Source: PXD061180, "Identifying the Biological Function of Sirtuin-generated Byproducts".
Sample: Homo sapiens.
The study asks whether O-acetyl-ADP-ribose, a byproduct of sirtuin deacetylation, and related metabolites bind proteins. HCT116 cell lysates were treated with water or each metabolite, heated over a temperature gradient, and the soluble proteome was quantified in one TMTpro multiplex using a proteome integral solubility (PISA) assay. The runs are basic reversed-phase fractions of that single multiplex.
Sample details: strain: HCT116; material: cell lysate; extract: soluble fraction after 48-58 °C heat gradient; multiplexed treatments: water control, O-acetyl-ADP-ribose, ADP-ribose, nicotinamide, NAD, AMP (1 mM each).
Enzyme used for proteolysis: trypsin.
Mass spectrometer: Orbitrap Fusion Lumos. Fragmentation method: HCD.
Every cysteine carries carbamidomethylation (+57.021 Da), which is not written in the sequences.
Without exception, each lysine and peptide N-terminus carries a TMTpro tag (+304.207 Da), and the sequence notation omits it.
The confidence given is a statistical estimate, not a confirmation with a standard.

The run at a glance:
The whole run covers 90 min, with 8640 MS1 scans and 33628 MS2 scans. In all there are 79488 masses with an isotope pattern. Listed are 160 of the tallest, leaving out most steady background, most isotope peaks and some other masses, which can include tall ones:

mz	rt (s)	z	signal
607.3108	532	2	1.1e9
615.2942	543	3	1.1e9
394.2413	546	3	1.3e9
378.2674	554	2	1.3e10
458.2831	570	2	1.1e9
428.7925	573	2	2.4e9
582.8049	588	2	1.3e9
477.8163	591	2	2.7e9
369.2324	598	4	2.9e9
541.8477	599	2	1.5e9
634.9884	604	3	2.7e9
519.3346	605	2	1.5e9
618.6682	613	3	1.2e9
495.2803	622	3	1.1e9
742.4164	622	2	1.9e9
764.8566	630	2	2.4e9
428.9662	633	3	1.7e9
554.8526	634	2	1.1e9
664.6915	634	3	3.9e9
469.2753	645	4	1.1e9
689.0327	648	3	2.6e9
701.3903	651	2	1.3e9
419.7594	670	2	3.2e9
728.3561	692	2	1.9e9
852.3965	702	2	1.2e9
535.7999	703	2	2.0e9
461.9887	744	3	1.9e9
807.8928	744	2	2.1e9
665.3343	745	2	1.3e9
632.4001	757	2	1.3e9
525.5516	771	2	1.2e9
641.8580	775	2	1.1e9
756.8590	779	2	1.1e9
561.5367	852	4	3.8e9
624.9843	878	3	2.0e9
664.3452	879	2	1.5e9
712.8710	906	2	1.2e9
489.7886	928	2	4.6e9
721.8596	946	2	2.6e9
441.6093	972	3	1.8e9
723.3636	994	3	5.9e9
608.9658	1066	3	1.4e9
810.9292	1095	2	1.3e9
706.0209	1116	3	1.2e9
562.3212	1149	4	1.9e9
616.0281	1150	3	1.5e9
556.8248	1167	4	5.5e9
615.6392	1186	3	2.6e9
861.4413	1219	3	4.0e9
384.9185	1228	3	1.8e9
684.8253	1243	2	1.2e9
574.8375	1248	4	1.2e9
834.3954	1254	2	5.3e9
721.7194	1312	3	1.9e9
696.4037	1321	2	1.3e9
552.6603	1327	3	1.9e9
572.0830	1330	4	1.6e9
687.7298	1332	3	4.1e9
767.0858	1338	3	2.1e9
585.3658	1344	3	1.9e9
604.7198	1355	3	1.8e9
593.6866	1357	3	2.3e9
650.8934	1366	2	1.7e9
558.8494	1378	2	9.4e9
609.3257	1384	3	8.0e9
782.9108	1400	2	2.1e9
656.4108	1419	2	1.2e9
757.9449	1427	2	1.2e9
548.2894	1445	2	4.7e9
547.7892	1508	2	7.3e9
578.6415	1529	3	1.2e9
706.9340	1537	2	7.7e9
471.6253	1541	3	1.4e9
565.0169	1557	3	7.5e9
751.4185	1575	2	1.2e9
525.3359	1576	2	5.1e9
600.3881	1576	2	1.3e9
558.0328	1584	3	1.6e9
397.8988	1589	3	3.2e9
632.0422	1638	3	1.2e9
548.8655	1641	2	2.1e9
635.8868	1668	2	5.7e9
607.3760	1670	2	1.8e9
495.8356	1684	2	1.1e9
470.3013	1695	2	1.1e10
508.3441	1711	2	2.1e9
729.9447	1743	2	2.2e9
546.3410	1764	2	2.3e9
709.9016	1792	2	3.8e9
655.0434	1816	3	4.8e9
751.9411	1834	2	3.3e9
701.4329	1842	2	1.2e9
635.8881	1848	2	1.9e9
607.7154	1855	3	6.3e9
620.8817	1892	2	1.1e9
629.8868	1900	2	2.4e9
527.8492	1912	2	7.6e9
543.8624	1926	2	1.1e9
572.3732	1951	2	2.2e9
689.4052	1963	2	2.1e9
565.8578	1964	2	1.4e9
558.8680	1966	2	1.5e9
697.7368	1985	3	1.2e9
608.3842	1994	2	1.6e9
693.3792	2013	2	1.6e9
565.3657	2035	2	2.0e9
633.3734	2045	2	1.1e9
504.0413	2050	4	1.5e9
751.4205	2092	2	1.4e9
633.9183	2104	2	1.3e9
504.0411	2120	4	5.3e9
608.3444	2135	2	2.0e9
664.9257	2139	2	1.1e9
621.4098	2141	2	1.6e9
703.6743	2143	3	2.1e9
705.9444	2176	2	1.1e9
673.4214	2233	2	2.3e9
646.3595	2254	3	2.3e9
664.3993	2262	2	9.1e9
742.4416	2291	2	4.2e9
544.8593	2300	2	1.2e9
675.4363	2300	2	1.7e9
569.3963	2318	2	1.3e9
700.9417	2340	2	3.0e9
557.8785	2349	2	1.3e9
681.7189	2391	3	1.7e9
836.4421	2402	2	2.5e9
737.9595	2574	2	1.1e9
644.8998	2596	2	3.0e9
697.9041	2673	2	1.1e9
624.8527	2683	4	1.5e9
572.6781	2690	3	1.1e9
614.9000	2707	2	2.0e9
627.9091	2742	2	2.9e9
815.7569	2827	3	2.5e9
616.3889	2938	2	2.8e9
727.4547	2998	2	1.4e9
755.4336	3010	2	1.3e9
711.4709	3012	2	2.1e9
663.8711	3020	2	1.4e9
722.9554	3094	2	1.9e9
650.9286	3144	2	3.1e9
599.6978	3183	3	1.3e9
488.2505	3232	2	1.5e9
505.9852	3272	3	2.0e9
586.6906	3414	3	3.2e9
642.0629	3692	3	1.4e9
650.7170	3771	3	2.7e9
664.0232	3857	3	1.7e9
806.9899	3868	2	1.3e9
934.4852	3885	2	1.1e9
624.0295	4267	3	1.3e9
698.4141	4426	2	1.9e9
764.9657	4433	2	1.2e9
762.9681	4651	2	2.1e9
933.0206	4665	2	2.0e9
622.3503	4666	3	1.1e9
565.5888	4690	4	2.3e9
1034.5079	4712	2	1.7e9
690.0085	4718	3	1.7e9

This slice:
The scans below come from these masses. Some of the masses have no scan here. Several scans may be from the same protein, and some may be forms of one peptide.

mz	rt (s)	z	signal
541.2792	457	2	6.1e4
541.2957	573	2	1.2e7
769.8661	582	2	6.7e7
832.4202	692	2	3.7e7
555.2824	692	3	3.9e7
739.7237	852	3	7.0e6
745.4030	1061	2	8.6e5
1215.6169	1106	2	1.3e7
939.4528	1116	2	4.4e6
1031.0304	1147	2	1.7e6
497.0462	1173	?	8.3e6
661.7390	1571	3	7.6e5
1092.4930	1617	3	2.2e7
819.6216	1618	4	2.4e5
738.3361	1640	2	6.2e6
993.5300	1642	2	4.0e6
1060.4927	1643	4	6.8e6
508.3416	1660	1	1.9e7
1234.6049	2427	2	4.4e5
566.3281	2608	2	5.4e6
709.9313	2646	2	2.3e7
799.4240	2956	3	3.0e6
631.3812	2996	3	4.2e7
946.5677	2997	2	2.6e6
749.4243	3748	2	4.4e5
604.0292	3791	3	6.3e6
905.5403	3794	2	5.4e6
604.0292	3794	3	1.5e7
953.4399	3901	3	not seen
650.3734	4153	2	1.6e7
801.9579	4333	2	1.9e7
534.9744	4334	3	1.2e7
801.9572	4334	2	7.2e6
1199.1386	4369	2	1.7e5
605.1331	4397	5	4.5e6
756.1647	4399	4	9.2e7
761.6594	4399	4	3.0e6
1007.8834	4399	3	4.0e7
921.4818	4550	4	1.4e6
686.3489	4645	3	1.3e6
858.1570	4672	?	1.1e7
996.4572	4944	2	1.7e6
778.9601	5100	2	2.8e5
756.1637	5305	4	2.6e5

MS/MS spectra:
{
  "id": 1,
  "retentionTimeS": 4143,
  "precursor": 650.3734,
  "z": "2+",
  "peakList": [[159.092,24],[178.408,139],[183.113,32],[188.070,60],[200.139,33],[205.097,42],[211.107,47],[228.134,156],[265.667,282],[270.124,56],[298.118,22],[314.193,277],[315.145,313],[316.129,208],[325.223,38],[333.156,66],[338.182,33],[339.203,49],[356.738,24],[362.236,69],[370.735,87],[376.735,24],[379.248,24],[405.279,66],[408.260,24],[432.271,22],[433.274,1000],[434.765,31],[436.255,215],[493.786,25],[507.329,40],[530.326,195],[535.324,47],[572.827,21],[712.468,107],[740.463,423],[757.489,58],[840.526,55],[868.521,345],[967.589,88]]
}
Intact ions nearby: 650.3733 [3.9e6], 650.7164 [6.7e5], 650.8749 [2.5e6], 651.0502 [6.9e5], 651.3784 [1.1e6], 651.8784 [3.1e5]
Peak identities: 159.092 (imm W), 200.139 (internal QV-CO), 205.097 (y1), 228.134 (internal QV), 315.145 (y2-H2O), 316.129 (y2-NH3), 333.156 (y2), 339.203 (internal PLQ), 362.236 (b1), 405.279 (a2), 433.274 (b2), 436.255 (internal PPLQ), 530.326 (b3), 535.324 (internal PPLQV), 712.468 (a5), 740.463 (b5), 840.526 (a6), 868.521 (b6), 967.589 (b7)
Top hit: GAPPLQVQW
P(correct): 0.99
Alternative assignments: none in contention

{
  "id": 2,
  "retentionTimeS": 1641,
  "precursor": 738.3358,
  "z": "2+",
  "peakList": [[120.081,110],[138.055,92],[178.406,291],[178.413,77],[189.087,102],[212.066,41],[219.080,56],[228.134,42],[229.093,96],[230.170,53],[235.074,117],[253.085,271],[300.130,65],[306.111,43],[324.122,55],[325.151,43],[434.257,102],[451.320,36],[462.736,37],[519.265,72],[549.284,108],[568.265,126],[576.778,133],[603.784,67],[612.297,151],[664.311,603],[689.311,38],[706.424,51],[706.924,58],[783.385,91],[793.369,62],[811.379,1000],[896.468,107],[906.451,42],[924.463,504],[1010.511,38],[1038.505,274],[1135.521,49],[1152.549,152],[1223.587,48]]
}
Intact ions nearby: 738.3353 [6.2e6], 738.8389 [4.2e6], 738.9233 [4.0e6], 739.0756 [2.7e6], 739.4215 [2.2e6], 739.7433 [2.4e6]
Peak identities: 120.081 (imm F), 189.087 (y2-CH4SO), 219.080 (internal AM(ox)), 228.134 (internal LN), 229.093 (internal NN), 235.074 (y2-H2O), 253.085 (y2), 300.130 (internal NNA), 306.111 (y3-H2O), 324.122 (y3), 434.257 (b1), 549.284 (b2), 664.311 (b3), 783.385 (a4), 793.369 (b4-H2O), 811.379 (b4), 896.468 (a5), 906.451 (b5-H2O), 924.463 (b5), 1010.511 (a6), 1038.505 (b6), 1135.521 (b7-NH3), 1152.549 (b7), 1223.587 (b8)
Top hit: EDDFLNNAM(ox)S
P(correct): 0.99
Alternative assignments: none in contention

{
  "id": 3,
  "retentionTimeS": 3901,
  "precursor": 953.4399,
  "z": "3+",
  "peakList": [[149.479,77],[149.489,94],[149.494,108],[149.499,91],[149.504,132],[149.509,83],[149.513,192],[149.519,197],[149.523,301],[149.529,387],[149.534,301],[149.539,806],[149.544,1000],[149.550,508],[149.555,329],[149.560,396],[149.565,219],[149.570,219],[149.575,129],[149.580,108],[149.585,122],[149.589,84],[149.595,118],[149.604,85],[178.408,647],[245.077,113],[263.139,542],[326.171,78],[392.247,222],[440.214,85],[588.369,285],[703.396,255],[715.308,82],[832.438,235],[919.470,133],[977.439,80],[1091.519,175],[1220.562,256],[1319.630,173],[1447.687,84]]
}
Peak identities: 263.139 (y2), 326.171 (internal PVE), 392.247 (b1), 440.214 (internal PVEN), 588.369 (b3), 703.396 (b4), 832.438 (b5), 919.470 (b6), 977.439 (y9), 1091.519 (b8), 1220.562 (b9), 1319.630 (b10), 1447.687 (b11)
Top hit: SPVDESGDEVQYGDVPVENGM(ox)APF
P(correct): 0.90
Alternative assignments: none in contention

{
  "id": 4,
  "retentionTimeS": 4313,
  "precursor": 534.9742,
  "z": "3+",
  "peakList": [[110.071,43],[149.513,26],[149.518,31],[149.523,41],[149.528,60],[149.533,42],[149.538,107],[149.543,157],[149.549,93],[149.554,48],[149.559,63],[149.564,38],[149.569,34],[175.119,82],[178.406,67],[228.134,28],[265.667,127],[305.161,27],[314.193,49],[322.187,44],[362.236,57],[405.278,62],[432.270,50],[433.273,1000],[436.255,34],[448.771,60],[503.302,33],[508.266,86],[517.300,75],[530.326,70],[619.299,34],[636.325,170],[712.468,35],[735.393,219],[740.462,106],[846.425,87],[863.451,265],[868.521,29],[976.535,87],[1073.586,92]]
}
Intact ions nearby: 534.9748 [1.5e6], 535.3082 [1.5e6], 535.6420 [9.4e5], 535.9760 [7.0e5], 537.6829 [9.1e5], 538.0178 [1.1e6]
Relative to scan 1, this peptide measures about 303.17 Da heavier. The peaks in common include that scan's b1, b2, b3, b5 and b6. Shifted by that mass: scan 1's y1 to 508.266 (y3 here), y2 to 636.325 (y4 here).
Peak identities: 175.119 (y1), 228.134 (internal QV), 305.161 (y2-NH3), 322.187 (y2), 362.236 (b1), 405.278 (a2), 433.273 (b2), 436.255 (internal PPLQ), 508.266 (y3), 530.326 (b3), 619.299 (y4-NH3), 636.325 (y4), 712.468 (a5), 735.393 (y5), 740.462 (b5), 846.425 (y6-NH3), 863.451 (y6), 868.521 (b6), 976.535 (y7), 1073.586 (y8)
Top hit: GAPPLQVQWFR
P(correct): 0.99
Alternative assignments: none in contention

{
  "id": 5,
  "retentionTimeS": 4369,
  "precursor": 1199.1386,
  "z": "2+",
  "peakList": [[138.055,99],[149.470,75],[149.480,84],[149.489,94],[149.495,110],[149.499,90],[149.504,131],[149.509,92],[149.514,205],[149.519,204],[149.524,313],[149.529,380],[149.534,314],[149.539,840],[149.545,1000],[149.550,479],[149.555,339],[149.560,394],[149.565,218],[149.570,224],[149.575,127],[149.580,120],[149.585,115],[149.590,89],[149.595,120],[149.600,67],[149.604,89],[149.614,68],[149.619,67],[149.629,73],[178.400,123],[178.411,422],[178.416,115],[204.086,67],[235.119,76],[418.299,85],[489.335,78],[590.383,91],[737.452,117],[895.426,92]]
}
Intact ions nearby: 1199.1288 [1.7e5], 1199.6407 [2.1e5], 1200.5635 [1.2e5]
Peak identities: 418.299 (b1), 489.335 (b2), 590.383 (b3), 737.452 (b4), 895.426 (y8)
Top hit: LATFPNGPSVTLPHQVVDNS
P(correct): 0.90
Alternative assignments: none in contention

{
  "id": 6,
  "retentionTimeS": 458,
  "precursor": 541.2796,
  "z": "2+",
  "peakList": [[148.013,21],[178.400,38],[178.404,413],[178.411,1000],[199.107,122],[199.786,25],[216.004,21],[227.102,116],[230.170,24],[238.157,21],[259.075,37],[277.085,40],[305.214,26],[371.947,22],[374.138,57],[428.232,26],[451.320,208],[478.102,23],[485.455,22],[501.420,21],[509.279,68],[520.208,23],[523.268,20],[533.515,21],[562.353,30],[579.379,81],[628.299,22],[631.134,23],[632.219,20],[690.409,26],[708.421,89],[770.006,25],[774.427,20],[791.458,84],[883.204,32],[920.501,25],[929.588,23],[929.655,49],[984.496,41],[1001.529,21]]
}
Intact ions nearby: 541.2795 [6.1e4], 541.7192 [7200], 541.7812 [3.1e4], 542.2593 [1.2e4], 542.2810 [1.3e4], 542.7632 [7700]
Peak identities: none made
Top hit: no reliable match

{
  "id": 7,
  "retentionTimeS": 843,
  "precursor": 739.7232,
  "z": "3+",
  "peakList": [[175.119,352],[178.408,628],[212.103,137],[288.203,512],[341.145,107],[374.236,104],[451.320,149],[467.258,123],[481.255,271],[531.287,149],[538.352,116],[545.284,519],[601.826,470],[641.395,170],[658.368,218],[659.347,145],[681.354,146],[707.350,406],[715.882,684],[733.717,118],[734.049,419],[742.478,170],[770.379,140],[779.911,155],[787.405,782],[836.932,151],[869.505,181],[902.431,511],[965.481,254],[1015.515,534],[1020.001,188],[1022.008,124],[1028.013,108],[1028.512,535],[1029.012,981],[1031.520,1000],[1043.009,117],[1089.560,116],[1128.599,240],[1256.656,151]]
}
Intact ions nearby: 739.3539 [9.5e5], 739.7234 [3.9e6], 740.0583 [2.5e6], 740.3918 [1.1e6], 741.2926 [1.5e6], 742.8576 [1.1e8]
Peak identities: 175.119 (y1), 288.203 (y2), 481.255 (b5 2+), 545.284 (b6 2+), 601.826 (b7 2+), 658.368 (b8 2+), 659.347 (y5), 715.882 (b9 2+), 733.717 (parent-H2O 3+), 734.049 (parent-NH3 3+), 770.379 (y6-NH3), 779.911 (b10 2+), 787.405 (y6), 836.932 (b11 2+), 902.431 (y7), 965.481 (b13 2+), 1015.515 (y8), 1089.560 (b6), 1128.599 (y9), 1256.656 (y10)
Top hit: RQENEQLLDQNQEIR
P(correct): 0.99
Alternative assignments: none in contention

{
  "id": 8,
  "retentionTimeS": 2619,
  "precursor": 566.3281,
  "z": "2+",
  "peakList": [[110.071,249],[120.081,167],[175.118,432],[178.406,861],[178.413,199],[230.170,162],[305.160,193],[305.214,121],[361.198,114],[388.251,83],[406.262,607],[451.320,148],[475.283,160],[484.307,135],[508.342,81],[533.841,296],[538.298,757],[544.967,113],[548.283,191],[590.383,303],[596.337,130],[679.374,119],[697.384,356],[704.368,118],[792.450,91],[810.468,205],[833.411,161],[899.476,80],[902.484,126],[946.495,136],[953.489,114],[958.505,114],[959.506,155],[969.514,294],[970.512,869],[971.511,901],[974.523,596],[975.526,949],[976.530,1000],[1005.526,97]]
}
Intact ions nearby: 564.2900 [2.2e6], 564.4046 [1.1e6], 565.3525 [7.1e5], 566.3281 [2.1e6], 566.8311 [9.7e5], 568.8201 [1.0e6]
Peak identities: 120.081 (imm F), 175.118 (y1), 305.160 (y2-NH3), 305.214 (cleaved tag), 596.337 (b3), 679.374 (b4-H2O), 697.384 (b4), 792.450 (b5-H2O), 810.468 (b5)
Top hit: SGFTIFR
P(correct): 0.70
Alternative assignments: none in contention

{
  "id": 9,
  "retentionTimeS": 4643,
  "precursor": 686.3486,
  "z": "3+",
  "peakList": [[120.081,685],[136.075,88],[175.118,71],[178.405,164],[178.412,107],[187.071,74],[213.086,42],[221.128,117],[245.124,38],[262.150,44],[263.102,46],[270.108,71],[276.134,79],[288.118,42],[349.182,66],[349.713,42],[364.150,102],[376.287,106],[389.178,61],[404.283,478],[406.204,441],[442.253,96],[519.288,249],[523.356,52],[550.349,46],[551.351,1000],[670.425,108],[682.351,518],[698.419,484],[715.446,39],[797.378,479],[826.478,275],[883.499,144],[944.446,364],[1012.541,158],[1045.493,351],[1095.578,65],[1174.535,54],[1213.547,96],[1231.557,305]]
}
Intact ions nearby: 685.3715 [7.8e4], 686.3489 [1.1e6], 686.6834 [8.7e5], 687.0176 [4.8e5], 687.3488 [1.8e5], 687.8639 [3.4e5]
Peak identities: 120.081 (imm F), 136.075 (imm Y), 175.118 (y1), 187.071 (internal GE), 245.124 (y2-NH3), 262.150 (y2), 263.102 (internal FD), 270.108 (internal GET-H2O), 276.134 (internal FQ), 288.118 (internal GET), 349.182 (y3), 364.150 (internal TFD), 376.287 (a1), 389.178 (y4-NH3), 404.283 (b1), 406.204 (y4), 519.288 (y5), 523.356 (a2), 551.351 (b2), 670.425 (a3), 682.351 (y6), 698.419 (b3), 797.378 (y7), 826.478 (b4), 883.499 (b5), 944.446 (y8), 1012.541 (b6), 1045.493 (y9), 1095.578 (b7-H2O), 1174.535 (y10), 1213.547 (y11-H2O), 1231.557 (y11)
Top hit: VFFQGETFDYIGSSR
P(correct): 0.99
Alternative assignments: none in contention

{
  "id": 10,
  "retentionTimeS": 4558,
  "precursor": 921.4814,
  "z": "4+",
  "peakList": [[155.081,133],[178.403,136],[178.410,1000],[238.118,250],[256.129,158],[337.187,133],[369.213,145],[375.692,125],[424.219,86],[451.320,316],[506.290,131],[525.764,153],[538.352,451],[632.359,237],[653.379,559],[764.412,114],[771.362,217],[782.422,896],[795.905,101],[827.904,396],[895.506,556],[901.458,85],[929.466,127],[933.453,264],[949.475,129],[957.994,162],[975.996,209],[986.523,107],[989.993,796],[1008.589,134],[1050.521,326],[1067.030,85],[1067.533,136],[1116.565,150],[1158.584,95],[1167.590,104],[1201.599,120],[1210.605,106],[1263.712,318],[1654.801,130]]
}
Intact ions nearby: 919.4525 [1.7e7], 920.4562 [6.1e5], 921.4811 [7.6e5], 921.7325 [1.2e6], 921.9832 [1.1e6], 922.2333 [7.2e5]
Peak identities: 155.081 (internal PG), 238.118 (internal PGT-H2O), 256.129 (internal PGT), 369.213 (internal PGTL), 424.219 (internal QTPP), 451.320 (y1), 506.290 (b2), 538.352 (y2), 632.359 (y9 2+), 653.379 (y3), 764.412 (y4-H2O), 771.362 (b11 2+), 782.422 (y4), 827.904 (b12 2+), 895.506 (y5), 933.453 (b14 2+), 949.475 (b6), 986.523 (b7-CH4SO), 989.993 (b15 2+), 1008.589 (y6), 1050.521 (b7), 1067.030 (b17 2+), 1067.533 (b17 2+ iso1), 1116.565 (b18 2+), 1158.584 (b19-NH3 2+), 1201.599 (b20-H2O 2+), 1210.605 (b20 2+), 1263.712 (y9), 1654.801 (b12)
Top hit: NSPM(ox)AQTPPCHLPNIPGVTSPGTLIEDSK
P(correct): 0.99
Alternative assignments: none in contention

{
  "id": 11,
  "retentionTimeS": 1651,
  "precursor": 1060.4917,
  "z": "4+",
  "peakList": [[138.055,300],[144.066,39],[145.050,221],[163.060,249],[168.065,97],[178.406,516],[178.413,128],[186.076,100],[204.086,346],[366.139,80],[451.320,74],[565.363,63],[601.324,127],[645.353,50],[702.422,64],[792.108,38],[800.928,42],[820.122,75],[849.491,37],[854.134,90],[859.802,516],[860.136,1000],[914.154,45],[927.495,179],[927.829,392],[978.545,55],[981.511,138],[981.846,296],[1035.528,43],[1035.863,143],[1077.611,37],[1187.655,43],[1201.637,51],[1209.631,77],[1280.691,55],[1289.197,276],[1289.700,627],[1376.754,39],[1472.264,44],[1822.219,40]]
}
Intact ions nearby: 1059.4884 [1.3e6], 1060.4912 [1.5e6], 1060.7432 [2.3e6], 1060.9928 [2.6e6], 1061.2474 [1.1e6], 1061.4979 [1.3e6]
Peak identities: 138.055 (oxonium HexNAc fragment), 144.066 (oxonium HexNAc fragment), 168.065 (oxonium HexNAc-2H2O), 186.076 (oxonium HexNAc-H2O), 204.086 (oxonium HexNAc), 366.139 (oxonium HexHexNAc), 451.320 (y1), 565.363 (y2), 601.324 (y8 2+), 702.422 (y3), 792.108 (Y0 3+), 849.491 (y4), 859.802 (Y1 3+), 860.136 (Y1 3+ iso1), 927.495 (Y2 3+), 927.829 (Y2 3+ iso1), 981.511 (Y3 3+), 981.846 (Y3 3+ iso1), 1035.528 (Y4 3+), 1035.863 (Y4 3+ iso1), 1187.655 (Y0 2+), 1201.637 (y8), 1289.197 (Y1 2+), 1289.700 (Y1 2+ iso1)
Top hit: N(HexNAc2Hex9)ISGVVLADHSGAFHNK
P(correct): 0.90
Alternative assignments: none in contention

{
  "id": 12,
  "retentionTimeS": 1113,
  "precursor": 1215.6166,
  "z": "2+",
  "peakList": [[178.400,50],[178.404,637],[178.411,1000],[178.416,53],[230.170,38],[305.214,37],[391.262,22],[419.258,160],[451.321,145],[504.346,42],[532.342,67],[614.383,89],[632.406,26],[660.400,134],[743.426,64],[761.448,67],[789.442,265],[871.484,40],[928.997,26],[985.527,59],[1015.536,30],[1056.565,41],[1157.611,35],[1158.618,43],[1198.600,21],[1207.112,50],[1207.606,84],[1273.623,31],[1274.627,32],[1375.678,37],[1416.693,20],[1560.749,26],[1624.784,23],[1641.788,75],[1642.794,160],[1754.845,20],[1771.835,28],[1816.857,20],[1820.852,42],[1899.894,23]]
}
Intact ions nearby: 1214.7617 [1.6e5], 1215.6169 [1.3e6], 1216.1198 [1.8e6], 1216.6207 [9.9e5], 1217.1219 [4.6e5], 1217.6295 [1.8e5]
Peak identities: 305.214 (cleaved tag), 391.262 (a1), 419.258 (b1), 451.321 (y1), 504.346 (a2), 532.342 (b2), 614.383 (y2), 632.406 (a3), 660.400 (b3), 743.426 (y3), 761.448 (a4), 789.442 (b4), 871.484 (y4), 985.527 (y5), 1015.536 (b6), 1056.565 (y6), 1157.611 (y7), 1158.618 (y7 iso1), 1207.112 (parent-NH3 2+), 1207.606 (parent-NH3 2+ iso1), 1273.623 (b8), 1274.627 (b8 iso1), 1641.788 (y11), 1816.857 (b13)
Top hit: NIQEPEEETANQEYK
P(correct): 0.99
Alternative assignments: none in contention

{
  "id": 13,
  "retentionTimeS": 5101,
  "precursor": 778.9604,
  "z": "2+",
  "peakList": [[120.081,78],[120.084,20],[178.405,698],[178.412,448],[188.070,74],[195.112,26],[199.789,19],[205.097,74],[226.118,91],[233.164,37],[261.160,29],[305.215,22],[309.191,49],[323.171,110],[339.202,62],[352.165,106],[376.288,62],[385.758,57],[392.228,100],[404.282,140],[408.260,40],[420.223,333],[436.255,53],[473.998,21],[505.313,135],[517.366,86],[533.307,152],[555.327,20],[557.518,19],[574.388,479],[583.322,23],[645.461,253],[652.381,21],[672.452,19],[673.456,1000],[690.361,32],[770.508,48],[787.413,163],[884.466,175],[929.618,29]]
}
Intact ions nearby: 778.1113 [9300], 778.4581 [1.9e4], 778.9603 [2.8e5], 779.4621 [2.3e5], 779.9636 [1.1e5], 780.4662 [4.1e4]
Peak identities: 120.081 (imm F), 195.112 (internal PP), 205.097 (y1), 226.118 (internal PQ), 233.164 (internal IF-CO), 261.160 (internal IF), 305.215 (cleaved tag), 323.171 (internal PPQ), 339.202 (internal PQI), 352.165 (y2), 376.288 (a1), 404.282 (b1), 420.223 (internal PPPQ), 436.255 (internal PPQI), 517.366 (b2), 533.307 (internal PPPQI), 574.388 (b3), 583.322 (internal PPQIF), 645.461 (a4), 673.456 (b4), 690.361 (y5), 770.508 (b5), 787.413 (y6), 884.466 (y7)
Top hit: VLGVPPPQIFW
P(correct): 0.99
Alternative assignments: none in contention

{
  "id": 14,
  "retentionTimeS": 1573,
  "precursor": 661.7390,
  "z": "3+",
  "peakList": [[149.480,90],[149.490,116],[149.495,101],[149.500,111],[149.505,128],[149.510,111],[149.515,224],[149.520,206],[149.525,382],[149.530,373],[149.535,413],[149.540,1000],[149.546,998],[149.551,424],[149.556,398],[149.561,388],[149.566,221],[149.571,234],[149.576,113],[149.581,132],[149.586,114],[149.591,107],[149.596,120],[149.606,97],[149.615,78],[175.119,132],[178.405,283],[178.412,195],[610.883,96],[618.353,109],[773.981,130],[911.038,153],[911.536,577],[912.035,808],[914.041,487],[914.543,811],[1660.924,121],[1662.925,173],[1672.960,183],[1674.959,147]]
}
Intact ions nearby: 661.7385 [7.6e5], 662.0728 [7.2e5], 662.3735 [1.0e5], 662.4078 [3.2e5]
Peak identities: 175.119 (y1), 610.883 (b6 2+), 618.353 (b3), 773.981 (b9 2+)
Top hit: GQQIGKVVQVYR
P(correct): 0.90
Alternative assignments: none in contention

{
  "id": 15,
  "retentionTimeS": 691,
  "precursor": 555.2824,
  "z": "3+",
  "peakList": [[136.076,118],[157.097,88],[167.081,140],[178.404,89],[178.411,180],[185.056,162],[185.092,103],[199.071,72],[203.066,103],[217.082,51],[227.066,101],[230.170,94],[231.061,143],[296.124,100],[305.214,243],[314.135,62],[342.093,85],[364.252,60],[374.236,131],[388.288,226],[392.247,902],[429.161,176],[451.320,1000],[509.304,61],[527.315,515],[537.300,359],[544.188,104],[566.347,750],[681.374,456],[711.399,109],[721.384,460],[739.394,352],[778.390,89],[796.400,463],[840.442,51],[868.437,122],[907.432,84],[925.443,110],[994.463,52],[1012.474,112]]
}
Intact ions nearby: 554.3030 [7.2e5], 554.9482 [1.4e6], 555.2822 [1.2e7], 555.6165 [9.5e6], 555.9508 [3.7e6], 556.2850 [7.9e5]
Peak identities: 136.076 (imm Y), 157.097 (internal PS-CO), 167.081 (internal PS-H2O), 185.092 (internal PS), 199.071 (internal SE-H2O), 203.066 (internal DD-CO), 217.082 (internal SE), 231.061 (internal DD), 296.124 (internal PSE-H2O), 305.214 (cleaved tag), 314.135 (internal PSE), 364.252 (a1), 392.247 (b1), 429.161 (internal PSED), 451.320 (y1), 527.315 (a2), 537.300 (b2-H2O), 544.188 (internal PSEDD), 566.347 (y2), 681.374 (y3), 711.399 (a4), 721.384 (b4-H2O), 739.394 (b4), 778.390 (y4-H2O), 796.400 (y4), 840.442 (a5), 868.437 (b5), 907.432 (y5-H2O), 925.443 (y5), 994.463 (y6-H2O), 1012.474 (y6)
Top hit: SYPSEDDDK
P(correct): 0.99
Alternative assignments: none in contention

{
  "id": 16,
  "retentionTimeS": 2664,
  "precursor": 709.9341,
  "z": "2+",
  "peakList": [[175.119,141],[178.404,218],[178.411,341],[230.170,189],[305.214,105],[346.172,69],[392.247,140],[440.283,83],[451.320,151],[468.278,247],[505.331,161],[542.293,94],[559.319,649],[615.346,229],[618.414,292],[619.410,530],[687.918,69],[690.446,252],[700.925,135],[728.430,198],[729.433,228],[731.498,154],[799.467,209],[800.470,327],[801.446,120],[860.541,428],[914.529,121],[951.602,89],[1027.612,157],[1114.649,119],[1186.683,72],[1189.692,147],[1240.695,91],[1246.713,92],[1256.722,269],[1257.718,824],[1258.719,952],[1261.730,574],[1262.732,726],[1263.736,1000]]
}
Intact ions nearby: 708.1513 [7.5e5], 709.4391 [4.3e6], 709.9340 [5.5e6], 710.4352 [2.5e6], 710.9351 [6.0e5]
Peak identities: 175.119 (y1), 305.214 (cleaved tag), 346.172 (y3-NH3), 392.247 (b1), 505.331 (b2), 542.293 (y5-NH3), 559.319 (y5), 618.414 (b3), 700.925 (parent-H2O 2+), 731.498 (b4), 801.446 (y7), 860.541 (b5), 914.529 (y8), 1027.612 (y9)
Top hit: SLIIEPVTSR
P(correct): 0.99
Alternative assignments: none in contention

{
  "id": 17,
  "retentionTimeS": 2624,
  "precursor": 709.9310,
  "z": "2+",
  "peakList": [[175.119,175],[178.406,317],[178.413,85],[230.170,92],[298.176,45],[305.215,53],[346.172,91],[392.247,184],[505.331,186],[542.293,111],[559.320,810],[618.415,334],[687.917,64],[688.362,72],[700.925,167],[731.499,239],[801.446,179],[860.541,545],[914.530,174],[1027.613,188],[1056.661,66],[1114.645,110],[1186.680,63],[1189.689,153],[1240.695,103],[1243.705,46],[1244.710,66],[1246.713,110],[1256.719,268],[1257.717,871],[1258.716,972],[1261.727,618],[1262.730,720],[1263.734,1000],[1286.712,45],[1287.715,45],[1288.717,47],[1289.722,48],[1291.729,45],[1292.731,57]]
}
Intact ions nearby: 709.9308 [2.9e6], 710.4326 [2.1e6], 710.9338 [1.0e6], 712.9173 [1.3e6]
The same precursor as scan 16. Recurring here: that scan's b3, b4, b5, y1, y5, y7, y8 and y9.
Peak identities: 175.119 (y1), 298.176 (internal PVT), 305.215 (cleaved tag), 346.172 (y3-NH3), 392.247 (b1), 505.331 (b2), 542.293 (y5-NH3), 559.320 (y5), 618.415 (b3), 688.362 (y6), 700.925 (parent-H2O 2+), 731.499 (b4), 801.446 (y7), 860.541 (b5), 914.530 (y8), 1027.613 (y9), 1056.661 (b7)
Top hit: SLIIEPVTSR
P(correct): 0.99
Alternative assignments: none in contention

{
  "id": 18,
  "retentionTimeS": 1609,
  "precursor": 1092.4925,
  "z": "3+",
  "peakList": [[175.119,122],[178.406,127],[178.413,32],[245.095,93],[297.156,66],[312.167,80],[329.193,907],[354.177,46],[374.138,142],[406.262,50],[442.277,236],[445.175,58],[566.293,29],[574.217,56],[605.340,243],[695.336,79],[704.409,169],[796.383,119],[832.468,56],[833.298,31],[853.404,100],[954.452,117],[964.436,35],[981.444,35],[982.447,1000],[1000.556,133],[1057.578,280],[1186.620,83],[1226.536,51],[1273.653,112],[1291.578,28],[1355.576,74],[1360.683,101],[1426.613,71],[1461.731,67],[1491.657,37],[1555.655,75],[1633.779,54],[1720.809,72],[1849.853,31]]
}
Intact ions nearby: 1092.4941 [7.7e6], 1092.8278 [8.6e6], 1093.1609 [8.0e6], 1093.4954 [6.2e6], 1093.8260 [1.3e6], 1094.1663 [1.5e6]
Peak identities: 175.119 (y1), 245.095 (internal PM(ox)), 297.156 (internal PAQ), 312.167 (y3-NH3), 329.193 (y3), 354.177 (internal GPAQ), 374.138 (internal EPM(ox)), 406.262 (b1), 442.277 (y4), 445.175 (internal PM(ox)EA), 566.293 (b2), 574.217 (internal PM(ox)EAE), 605.340 (y5), 695.336 (b3), 704.409 (y6), 796.383 (b4), 832.468 (y7), 853.404 (b5), 954.452 (a6), 964.436 (b6-H2O), 982.447 (b6), 1000.556 (y9), 1057.578 (y10), 1186.620 (y11), 1226.536 (b8), 1273.653 (y12), 1291.578 (b9-CH4SO), 1355.576 (b9), 1360.683 (y13), 1426.613 (b10), 1461.731 (y14), 1491.657 (b11-CH4SO), 1555.655 (b11), 1633.779 (y16), 1720.809 (y17), 1849.853 (y18)
Top hit: TCETGEPM(ox)EAESGDTSSEGPAQVYLPGR
P(correct): 0.99
Alternative assignments: none in contention

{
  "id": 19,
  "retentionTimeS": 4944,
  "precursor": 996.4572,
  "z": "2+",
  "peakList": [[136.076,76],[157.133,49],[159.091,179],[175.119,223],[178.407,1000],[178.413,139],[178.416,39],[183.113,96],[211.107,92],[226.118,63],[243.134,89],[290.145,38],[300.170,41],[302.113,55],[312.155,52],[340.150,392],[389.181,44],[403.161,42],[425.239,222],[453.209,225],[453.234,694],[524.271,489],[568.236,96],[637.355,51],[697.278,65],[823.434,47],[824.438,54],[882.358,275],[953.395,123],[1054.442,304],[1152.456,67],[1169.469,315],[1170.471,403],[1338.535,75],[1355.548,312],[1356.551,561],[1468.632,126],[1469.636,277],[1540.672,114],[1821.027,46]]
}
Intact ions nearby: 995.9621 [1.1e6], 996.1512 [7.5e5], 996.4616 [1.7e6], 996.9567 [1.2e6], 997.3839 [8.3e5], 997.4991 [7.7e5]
Peak identities: none made
Top hit: unassigned

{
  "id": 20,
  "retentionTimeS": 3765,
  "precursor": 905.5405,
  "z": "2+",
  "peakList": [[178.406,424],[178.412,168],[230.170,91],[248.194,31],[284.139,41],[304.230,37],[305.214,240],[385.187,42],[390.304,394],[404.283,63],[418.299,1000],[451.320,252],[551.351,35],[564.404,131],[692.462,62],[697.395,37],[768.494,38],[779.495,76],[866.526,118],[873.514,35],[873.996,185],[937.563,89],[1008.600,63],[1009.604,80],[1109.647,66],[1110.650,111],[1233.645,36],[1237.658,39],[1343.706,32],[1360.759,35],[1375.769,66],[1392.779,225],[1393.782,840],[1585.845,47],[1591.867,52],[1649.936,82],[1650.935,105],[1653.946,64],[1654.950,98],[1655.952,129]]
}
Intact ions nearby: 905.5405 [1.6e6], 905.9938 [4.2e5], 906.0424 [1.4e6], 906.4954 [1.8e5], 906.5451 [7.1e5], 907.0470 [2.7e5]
Peak identities: 284.139 (internal PW), 305.214 (cleaved tag), 385.187 (internal PWT), 390.304 (a1), 418.299 (b1), 451.320 (y1), 564.404 (y2), 692.462 (y3), 779.495 (y4), 866.526 (y5), 873.514 (b5), 937.563 (y6), 1008.600 (y7), 1009.604 (y7 iso1), 1109.647 (y8), 1392.779 (y10)
Top hit: IPWTAASSQLK
P(correct): 0.99
Alternative assignments: none in contention

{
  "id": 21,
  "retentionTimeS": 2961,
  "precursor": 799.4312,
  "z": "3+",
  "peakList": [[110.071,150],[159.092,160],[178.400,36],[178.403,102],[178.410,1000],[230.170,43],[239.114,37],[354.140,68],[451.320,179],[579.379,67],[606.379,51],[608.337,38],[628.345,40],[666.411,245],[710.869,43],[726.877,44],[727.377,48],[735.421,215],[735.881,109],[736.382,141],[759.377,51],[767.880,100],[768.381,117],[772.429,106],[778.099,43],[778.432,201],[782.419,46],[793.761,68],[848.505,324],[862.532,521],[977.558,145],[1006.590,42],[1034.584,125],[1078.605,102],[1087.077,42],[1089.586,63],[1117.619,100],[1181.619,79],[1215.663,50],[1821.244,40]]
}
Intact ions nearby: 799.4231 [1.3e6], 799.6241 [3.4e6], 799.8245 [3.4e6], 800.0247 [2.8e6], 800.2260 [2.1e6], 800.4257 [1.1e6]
Peak identities: 110.071 (imm H), 159.092 (imm W), 239.114 (internal HT), 354.140 (internal HTD), 451.320 (y1), 579.379 (y2), 606.379 (b3), 608.337 (y8 2+), 666.411 (y3), 735.421 (b4), 767.880 (b10 2+), 768.381 (b10 2+ iso1), 778.099 (parent-CH4SO 3+), 793.761 (parent-NH3 3+), 848.505 (b5), 862.532 (y5), 977.558 (y6), 1006.590 (a6), 1034.584 (b6), 1078.605 (y7), 1117.619 (b7-CH4SO), 1181.619 (b7), 1215.663 (y8)
Top hit: TSLELWM(ox)HTDPVSQK
P(correct): 0.99
Alternative assignments: none in contention

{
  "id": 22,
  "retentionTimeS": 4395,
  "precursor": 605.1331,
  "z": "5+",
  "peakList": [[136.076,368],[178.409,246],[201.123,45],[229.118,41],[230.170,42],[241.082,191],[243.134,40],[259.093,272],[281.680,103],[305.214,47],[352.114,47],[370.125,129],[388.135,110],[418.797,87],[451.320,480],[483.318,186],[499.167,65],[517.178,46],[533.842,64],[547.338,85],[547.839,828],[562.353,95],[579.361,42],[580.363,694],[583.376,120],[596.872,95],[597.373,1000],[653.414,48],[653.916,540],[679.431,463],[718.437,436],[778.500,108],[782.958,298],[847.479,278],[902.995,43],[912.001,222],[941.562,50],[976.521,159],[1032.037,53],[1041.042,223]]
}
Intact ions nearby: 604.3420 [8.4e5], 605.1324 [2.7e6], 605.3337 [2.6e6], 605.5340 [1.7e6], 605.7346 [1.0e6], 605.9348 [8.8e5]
Peak identities: 136.076 (imm Y), 201.123 (internal VE-CO), 229.118 (internal VE), 241.082 (internal EE-H2O), 243.134 (internal LE), 259.093 (internal EE), 281.680 (y2-H2O 2+), 305.214 (cleaved tag), 370.125 (internal EEE-H2O), 388.135 (internal EEE), 418.797 (b2 2+), 451.320 (y1), 483.318 (b3 2+), 517.178 (internal EEEE), 547.839 (b4 2+), 562.353 (y2-H2O), 580.363 (y2), 597.373 (b5 2+), 653.916 (b6 2+), 679.431 (y3), 718.437 (b7 2+), 778.500 (y4), 782.958 (b8 2+), 847.479 (b9 2+), 902.995 (b10-H2O 2+), 912.001 (b10 2+), 941.562 (y5), 976.521 (b11 2+), 1032.037 (b12-H2O 2+), 1041.042 (b12 2+)
Top hit: KVEEVLEEEEEEYVVEK
P(correct): 0.99
Alternative assignments: none in contention

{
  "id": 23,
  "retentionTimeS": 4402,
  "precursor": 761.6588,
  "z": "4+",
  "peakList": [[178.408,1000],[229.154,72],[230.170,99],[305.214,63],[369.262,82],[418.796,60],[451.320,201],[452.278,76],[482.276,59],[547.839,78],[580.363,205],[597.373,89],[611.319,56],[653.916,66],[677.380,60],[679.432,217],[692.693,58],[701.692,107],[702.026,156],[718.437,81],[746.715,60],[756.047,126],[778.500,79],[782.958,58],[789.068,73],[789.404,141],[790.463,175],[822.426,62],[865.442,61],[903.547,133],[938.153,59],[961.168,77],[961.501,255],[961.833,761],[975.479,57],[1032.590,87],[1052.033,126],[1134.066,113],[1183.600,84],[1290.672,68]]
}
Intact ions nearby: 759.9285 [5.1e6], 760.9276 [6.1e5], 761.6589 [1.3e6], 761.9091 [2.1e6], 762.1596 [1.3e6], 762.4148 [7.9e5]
Relative to scan 22, the neutral mass is about 21.98 Da heavier. Shared peaks include scan 22's b5 2+, b6 2+, b7 2+, b8 2+, y1, y2, y3 and y4. Moved by the same mass, divided by the ion's charge: that scan's b12 2+ to 1052.033.
Peak identities: 305.214 (cleaved tag), 369.262 (b1 2+), 418.796 (b2 2+), 451.320 (y1), 547.839 (b4 2+), 580.363 (y2), 597.373 (b5 2+), 611.319 (y7 2+), 653.916 (b6 2+), 679.432 (y3), 718.437 (b7 2+), 778.500 (y4), 782.958 (b8 2+), 975.479 (y13 2+), 1052.033 (b12 2+)
Top hit: KVEEVLEEEEEEYVVEK with a sodium ion in place of a proton (+21.982 Da) (unlocalised)
P(correct): 0.90
Alternative assignments: none in contention

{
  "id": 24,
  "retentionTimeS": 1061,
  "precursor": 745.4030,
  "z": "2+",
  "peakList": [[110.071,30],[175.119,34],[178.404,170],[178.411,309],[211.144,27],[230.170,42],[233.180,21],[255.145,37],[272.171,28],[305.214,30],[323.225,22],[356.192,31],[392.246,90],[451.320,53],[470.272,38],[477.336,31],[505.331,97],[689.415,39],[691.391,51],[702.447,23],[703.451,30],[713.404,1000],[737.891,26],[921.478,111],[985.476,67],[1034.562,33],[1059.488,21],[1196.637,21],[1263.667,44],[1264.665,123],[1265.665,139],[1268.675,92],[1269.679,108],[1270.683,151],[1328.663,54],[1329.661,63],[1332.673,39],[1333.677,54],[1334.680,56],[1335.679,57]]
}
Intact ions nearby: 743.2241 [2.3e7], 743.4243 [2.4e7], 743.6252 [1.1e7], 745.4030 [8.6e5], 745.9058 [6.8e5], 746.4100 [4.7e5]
Peak identities: 175.119 (y1), 255.145 (y2-NH3), 272.171 (y2), 305.214 (cleaved tag), 356.192 (y3-NH3), 392.246 (b1), 470.272 (y4), 477.336 (a2), 505.331 (b2), 689.415 (b4), 713.404 (parent-CH4SO 2+), 921.478 (y9-CH4SO), 985.476 (y9), 1034.562 (y10-CH4SO)
Top hit: SLPSPM(ox)SPTPR
P(correct): 0.85
Alternative assignments: none in contention

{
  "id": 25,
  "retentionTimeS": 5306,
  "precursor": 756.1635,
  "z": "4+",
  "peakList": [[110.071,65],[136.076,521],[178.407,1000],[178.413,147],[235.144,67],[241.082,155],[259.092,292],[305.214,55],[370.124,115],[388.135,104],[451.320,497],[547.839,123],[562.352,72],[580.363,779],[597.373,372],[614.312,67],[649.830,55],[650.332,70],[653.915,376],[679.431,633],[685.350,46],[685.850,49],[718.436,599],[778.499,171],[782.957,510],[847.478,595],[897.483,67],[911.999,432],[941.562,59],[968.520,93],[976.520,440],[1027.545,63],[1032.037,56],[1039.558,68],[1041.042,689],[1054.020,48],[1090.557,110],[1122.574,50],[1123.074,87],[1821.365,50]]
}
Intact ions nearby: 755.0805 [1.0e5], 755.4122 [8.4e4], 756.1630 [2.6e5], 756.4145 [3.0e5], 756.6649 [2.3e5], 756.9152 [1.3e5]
Same neutral mass as scan 22, at another charge, but 15 min later. Recurring here: that scan's b10 2+, b11 2+, b12 2+, y1, y2, y3, y4 and y5.
Peak identities: 136.076 (imm Y), 241.082 (internal EE-H2O), 259.092 (internal EE), 305.214 (cleaved tag), 370.124 (internal EEE-H2O), 388.135 (internal EEE), 451.320 (y1), 547.839 (b4 2+), 562.352 (y2-H2O), 580.363 (y2), 597.373 (b5 2+), 653.915 (b6 2+), 679.431 (y3), 718.436 (b7 2+), 778.499 (y4), 782.957 (b8 2+), 847.478 (b9 2+), 911.999 (b10 2+), 941.562 (y5), 976.520 (b11 2+), 1032.037 (b12-H2O 2+), 1041.042 (b12 2+), 1122.574 (b13 2+), 1123.074 (b13 2+ iso1)
Top hit: KVEEVLEEEEEEYVVEK
P(correct): 0.99
Alternative assignments: none in contention

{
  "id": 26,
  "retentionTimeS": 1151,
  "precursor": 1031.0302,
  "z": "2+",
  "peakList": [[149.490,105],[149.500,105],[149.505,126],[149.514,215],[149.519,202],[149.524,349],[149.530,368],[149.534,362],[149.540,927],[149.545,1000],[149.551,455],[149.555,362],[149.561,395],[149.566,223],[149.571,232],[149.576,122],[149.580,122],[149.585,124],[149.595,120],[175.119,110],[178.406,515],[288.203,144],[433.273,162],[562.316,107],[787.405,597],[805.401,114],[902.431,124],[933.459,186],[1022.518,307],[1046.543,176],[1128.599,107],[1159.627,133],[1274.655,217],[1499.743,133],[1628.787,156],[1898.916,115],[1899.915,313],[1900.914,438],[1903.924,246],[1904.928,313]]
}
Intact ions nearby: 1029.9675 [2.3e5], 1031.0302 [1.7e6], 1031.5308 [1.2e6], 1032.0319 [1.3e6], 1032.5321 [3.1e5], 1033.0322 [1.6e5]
Against scan 7, this peptide measures about 156.10 Da lighter. Shared peaks include that scan's y1, y2, y6, y7 and y9. Moved by the same mass: scan 7's b6 to 933.459 (b5 here).
Peak identities: 175.119 (y1), 288.203 (y2), 433.273 (b1), 562.316 (b2), 787.405 (y6), 805.401 (b4), 902.431 (y7), 933.459 (b5), 1022.518 (parent-NH3 2+), 1046.543 (b6), 1128.599 (y9), 1159.627 (b7), 1274.655 (b8), 1499.743 (y12), 1628.787 (y13)
Top hit: QENEQLLDQNQEIR
P(correct): 0.99
Alternative assignments: none in contention

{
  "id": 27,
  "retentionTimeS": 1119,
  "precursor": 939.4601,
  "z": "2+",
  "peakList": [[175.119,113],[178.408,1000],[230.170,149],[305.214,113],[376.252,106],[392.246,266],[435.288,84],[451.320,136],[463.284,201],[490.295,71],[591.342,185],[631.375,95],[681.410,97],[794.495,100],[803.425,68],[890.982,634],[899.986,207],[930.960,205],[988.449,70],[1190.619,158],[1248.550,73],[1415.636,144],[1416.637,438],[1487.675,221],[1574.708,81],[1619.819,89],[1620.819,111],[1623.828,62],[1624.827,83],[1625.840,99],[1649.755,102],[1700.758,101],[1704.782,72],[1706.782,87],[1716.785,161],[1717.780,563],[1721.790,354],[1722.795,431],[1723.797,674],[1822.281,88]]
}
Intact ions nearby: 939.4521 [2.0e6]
Peak identities: 175.119 (y1), 305.214 (cleaved tag), 392.246 (b1), 435.288 (a2), 463.284 (b2), 631.375 (b4), 988.449 (y9), 1415.636 (y13)
Top hit: SAPAMQSSGSFNYAR
P(correct): 0.80
Alternative assignments: none in contention

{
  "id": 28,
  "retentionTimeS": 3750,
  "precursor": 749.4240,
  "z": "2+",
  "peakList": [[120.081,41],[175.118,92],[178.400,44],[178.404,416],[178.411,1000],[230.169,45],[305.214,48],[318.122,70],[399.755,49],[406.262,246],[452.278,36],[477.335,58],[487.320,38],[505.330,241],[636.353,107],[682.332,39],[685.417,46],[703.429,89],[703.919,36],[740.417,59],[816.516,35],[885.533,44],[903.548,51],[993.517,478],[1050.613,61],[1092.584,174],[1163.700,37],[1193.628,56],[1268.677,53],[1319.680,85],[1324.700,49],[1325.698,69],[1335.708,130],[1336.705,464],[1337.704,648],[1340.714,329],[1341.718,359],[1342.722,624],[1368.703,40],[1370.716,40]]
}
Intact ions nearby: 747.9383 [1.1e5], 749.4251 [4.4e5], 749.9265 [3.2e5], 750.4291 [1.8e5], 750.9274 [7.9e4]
Peak identities: 120.081 (imm F), 175.118 (y1), 305.214 (cleaved tag), 318.122 (y2-NH3), 406.262 (b1), 477.335 (a2), 487.320 (b2-H2O), 505.330 (b2), 682.332 (y5), 685.417 (b4-H2O), 703.429 (b4), 740.417 (parent-H2O 2+), 816.516 (b5), 885.533 (b6-H2O), 903.548 (b6), 993.517 (y8), 1050.613 (b7), 1092.584 (y9), 1163.700 (b8)
Top hit: TVPTISFICR
P(correct): 0.99
Alternative assignments: none in contention

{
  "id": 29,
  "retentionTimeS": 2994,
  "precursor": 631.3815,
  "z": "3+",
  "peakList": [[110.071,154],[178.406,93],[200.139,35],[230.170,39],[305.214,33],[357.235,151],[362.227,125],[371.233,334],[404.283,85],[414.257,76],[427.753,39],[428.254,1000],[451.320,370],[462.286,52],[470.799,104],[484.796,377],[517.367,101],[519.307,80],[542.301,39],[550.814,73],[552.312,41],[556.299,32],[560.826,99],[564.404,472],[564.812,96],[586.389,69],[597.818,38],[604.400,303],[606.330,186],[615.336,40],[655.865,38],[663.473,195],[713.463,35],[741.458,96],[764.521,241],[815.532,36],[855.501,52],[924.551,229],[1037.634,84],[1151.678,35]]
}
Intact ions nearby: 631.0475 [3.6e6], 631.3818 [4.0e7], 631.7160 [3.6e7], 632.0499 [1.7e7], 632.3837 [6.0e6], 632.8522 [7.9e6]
Peak identities: 110.071 (imm H), 305.214 (cleaved tag), 362.227 (b4-H2O 2+), 371.233 (b4 2+), 404.283 (b1), 428.254 (b5 2+), 451.320 (y1), 484.796 (b6 2+), 517.367 (b2), 556.299 (b7-NH3 2+), 564.404 (y2), 564.812 (b7 2+), 586.389 (b3-H2O), 604.400 (b3), 606.330 (b8-H2O 2+), 615.336 (b8 2+), 655.865 (b9-H2O 2+), 663.473 (y3), 713.463 (a4), 741.458 (b4), 764.521 (y4), 855.501 (b5), 924.551 (y5), 1037.634 (y6), 1151.678 (y7)
Top hit: VLSHNLCTVLK
P(correct): 0.99
Alternative assignments: none in contention

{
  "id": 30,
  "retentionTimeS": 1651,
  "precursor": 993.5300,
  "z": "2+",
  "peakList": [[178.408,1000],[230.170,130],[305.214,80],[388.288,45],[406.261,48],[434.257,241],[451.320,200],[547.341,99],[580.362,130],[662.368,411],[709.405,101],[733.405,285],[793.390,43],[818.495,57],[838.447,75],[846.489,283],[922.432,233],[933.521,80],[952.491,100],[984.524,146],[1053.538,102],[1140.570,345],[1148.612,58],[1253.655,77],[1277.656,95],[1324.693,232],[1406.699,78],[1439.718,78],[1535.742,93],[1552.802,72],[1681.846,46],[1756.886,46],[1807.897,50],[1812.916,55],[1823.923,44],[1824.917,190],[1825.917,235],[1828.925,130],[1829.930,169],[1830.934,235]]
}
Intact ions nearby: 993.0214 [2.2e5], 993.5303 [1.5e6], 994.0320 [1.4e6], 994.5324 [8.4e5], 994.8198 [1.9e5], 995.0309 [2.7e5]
Peak identities: 305.214 (cleaved tag), 406.261 (a1), 434.257 (b1), 451.320 (y1), 547.341 (b2), 580.362 (y2), 662.368 (b3), 709.405 (y3), 733.405 (b4), 818.495 (a5), 838.447 (y4), 846.489 (b5), 933.521 (b6), 952.491 (y5), 984.524 (parent-H2O 2+), 1053.538 (y6), 1140.570 (y7), 1148.612 (b8), 1253.655 (y8), 1277.656 (b9), 1324.693 (y9), 1406.699 (b10), 1439.718 (y10), 1535.742 (b11), 1552.802 (y11)
Top hit: ELDAISTNEEEK
P(correct): 0.99
Alternative assignments: none in contention

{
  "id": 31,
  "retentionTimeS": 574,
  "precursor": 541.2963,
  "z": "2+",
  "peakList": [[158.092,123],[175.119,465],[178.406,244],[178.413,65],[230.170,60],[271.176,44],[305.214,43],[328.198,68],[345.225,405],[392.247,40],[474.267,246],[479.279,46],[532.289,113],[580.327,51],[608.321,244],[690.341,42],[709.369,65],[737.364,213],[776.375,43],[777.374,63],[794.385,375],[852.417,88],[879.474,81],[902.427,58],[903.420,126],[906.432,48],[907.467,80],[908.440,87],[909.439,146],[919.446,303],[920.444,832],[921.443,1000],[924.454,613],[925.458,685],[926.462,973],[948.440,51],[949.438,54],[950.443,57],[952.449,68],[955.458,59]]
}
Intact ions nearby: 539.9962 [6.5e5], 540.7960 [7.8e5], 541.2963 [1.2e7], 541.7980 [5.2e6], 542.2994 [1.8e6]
Peak identities: 158.092 (y1-NH3), 175.119 (y1), 271.176 (y2-NH3), 305.214 (cleaved tag), 328.198 (y3-NH3), 345.225 (y3), 392.247 (b1), 474.267 (y4), 479.279 (b2), 532.289 (parent-H2O 2+), 580.327 (a3), 608.321 (b3), 690.341 (y6), 709.369 (a4), 737.364 (b4), 776.375 (b5-H2O), 794.385 (b5), 879.474 (a6), 907.467 (b6)
Top hit: SSEEGLR
P(correct): 0.99
Alternative assignments: none in contention

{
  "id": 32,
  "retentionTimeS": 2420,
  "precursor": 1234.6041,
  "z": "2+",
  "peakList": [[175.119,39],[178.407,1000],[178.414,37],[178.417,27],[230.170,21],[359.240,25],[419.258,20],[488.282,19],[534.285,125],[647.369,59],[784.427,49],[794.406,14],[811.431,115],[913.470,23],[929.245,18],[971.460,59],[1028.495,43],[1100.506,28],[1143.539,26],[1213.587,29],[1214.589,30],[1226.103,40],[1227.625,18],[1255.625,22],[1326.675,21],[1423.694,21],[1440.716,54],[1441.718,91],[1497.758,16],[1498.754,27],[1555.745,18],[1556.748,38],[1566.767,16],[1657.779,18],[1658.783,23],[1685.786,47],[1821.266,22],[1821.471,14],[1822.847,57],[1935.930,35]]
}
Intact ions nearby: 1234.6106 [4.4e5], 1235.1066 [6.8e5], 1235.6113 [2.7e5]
Peak identities: 175.119 (y1), 359.240 (y3), 419.258 (b1), 488.282 (y4), 534.285 (b2), 647.369 (b3), 784.427 (b4), 794.406 (y7-NH3), 811.431 (y7), 913.470 (b5), 971.460 (y8), 1028.495 (b6), 1100.506 (y9), 1213.587 (y10), 1214.589 (y10 iso1), 1226.103 (parent-NH3 2+), 1227.625 (a8), 1255.625 (b8), 1326.675 (y11), 1423.694 (y12-NH3), 1440.716 (y12), 1441.718 (y12 iso1), 1497.758 (b10), 1498.754 (b10 iso1), 1555.745 (y13), 1657.779 (b11), 1658.783 (b11 iso1)
Top hit: NDIHEDNLLECPPEELAR
P(correct): 0.99
Alternative assignments: none in contention

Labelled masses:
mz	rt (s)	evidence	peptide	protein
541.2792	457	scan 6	unknown	-
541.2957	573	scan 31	SSEEGLR	SLIRP
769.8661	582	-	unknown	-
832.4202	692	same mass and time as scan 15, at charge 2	SYPSEDDDK	CBX1
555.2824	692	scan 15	SYPSEDDDK	CBX1
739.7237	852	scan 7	RQENEQLLDQNQEIR	KRTCAP3 (or a close relative)
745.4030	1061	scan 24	SLPSPM(ox)SPTPR	PALLD
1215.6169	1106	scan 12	NIQEPEEETANQEYK	PALLD
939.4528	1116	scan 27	SAPAMQSSGSFNYAR (uncertain)	PALLD, if the peptide is right
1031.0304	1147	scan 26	QENEQLLDQNQEIR	KRTCAP3 (or a close relative)
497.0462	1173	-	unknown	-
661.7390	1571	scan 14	GQQIGKVVQVYR	RPL26L1 (or a close relative)
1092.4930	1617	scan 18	TCETGEPM(ox)EAESGDTSSEGPAQVYLPGR	GRWD1
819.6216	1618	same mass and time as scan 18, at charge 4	TCETGEPM(ox)EAESGDTSSEGPAQVYLPGR	GRWD1
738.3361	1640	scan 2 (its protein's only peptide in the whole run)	EDDFLNNAM(ox)S	ARFGAP1 (rests on one peptide)
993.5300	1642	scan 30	ELDAISTNEEEK	PRIM1
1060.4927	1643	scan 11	N(HexNAc2Hex9)ISGVVLADHSGAFHNK	NCSTN
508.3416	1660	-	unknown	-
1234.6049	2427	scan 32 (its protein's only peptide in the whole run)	NDIHEDNLLECPPEELAR	HLTF (rests on one peptide)
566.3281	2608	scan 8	SGFTIFR (uncertain)	GRWD1, if the peptide is right
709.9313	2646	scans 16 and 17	SLIIEPVTSR	PALLD
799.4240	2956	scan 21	TSLELWM(ox)HTDPVSQK	NCSTN
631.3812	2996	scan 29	VLSHNLCTVLK	SWAP70
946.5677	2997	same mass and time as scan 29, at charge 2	VLSHNLCTVLK	SWAP70
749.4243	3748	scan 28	TVPTISFICR	PRIM1
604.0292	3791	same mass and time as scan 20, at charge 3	IPWTAASSQLK	SLIRP
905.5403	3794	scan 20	IPWTAASSQLK	SLIRP
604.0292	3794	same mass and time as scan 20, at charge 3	IPWTAASSQLK	SLIRP
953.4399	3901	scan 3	SPVDESGDEVQYGDVPVENGM(ox)APF	PALLD
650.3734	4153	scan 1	GAPPLQVQW	PALLD
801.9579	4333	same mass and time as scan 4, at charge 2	GAPPLQVQWFR	PALLD
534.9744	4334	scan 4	GAPPLQVQWFR	PALLD
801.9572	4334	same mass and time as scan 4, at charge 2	GAPPLQVQWFR	PALLD
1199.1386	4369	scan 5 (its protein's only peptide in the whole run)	LATFPNGPSVTLPHQVVDNS	ADCY3 (rests on one peptide)
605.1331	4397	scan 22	KVEEVLEEEEEEYVVEK	CBX1
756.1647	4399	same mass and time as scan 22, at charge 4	KVEEVLEEEEEEYVVEK	CBX1
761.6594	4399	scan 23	KVEEVLEEEEEEYVVEK plus a sodium ion in place of a proton (+21.982 Da), site not determined	CBX1
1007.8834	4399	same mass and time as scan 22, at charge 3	KVEEVLEEEEEEYVVEK	CBX1
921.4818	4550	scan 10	NSPM(ox)AQTPPCHLPNIPGVTSPGTLIEDSK	EIF4EBP2
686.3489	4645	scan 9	VFFQGETFDYIGSSR	NCSTN
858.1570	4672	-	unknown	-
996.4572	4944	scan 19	unknown	-
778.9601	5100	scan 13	VLGVPPPQIFW	PALLD
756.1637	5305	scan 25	KVEEVLEEEEEEYVVEK	CBX1

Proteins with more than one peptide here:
- Scans 1, 3, 4, 12, 13, 16, 17 and 24: 7 peptides of Palladin (PALLD, Q8WX93). These scans cover residues 466-476, 760-770, 946-960, 979-1002, 1192-1201 and 1257-1267 of its 1383 residues. Scan 27 may belong here too.
- Scans 7 and 26: 2 peptides of Keratinocyte-associated protein 3 (KRTCAP3, Q53RY4). These scans cover residues 219-233 of its 240 residues.
- Scans 9, 11 and 21: 3 peptides of Nicastrin (NCSTN, Q92542). These scans cover residues 328-342, 372-386 and 435-451 of its 709 residues.
- Scans 15, 22, 23 and 25: 2 peptides of Chromobox protein homolog 1 (CBX1, P83916). These scans cover residues 9-25 and 172-180 of its 185 residues.
- Scans 20 and 31: 2 peptides of SRA stem-loop-interacting RNA-binding protein, mitochondrial (SLIRP, Q9GZT3). These scans cover residues 26-36 and 68-74 of its 109 residues.
- Scans 28 and 30: 2 peptides of DNA primase small subunit (PRIM1, P49642). These scans cover residues 346-367 of its 420 residues.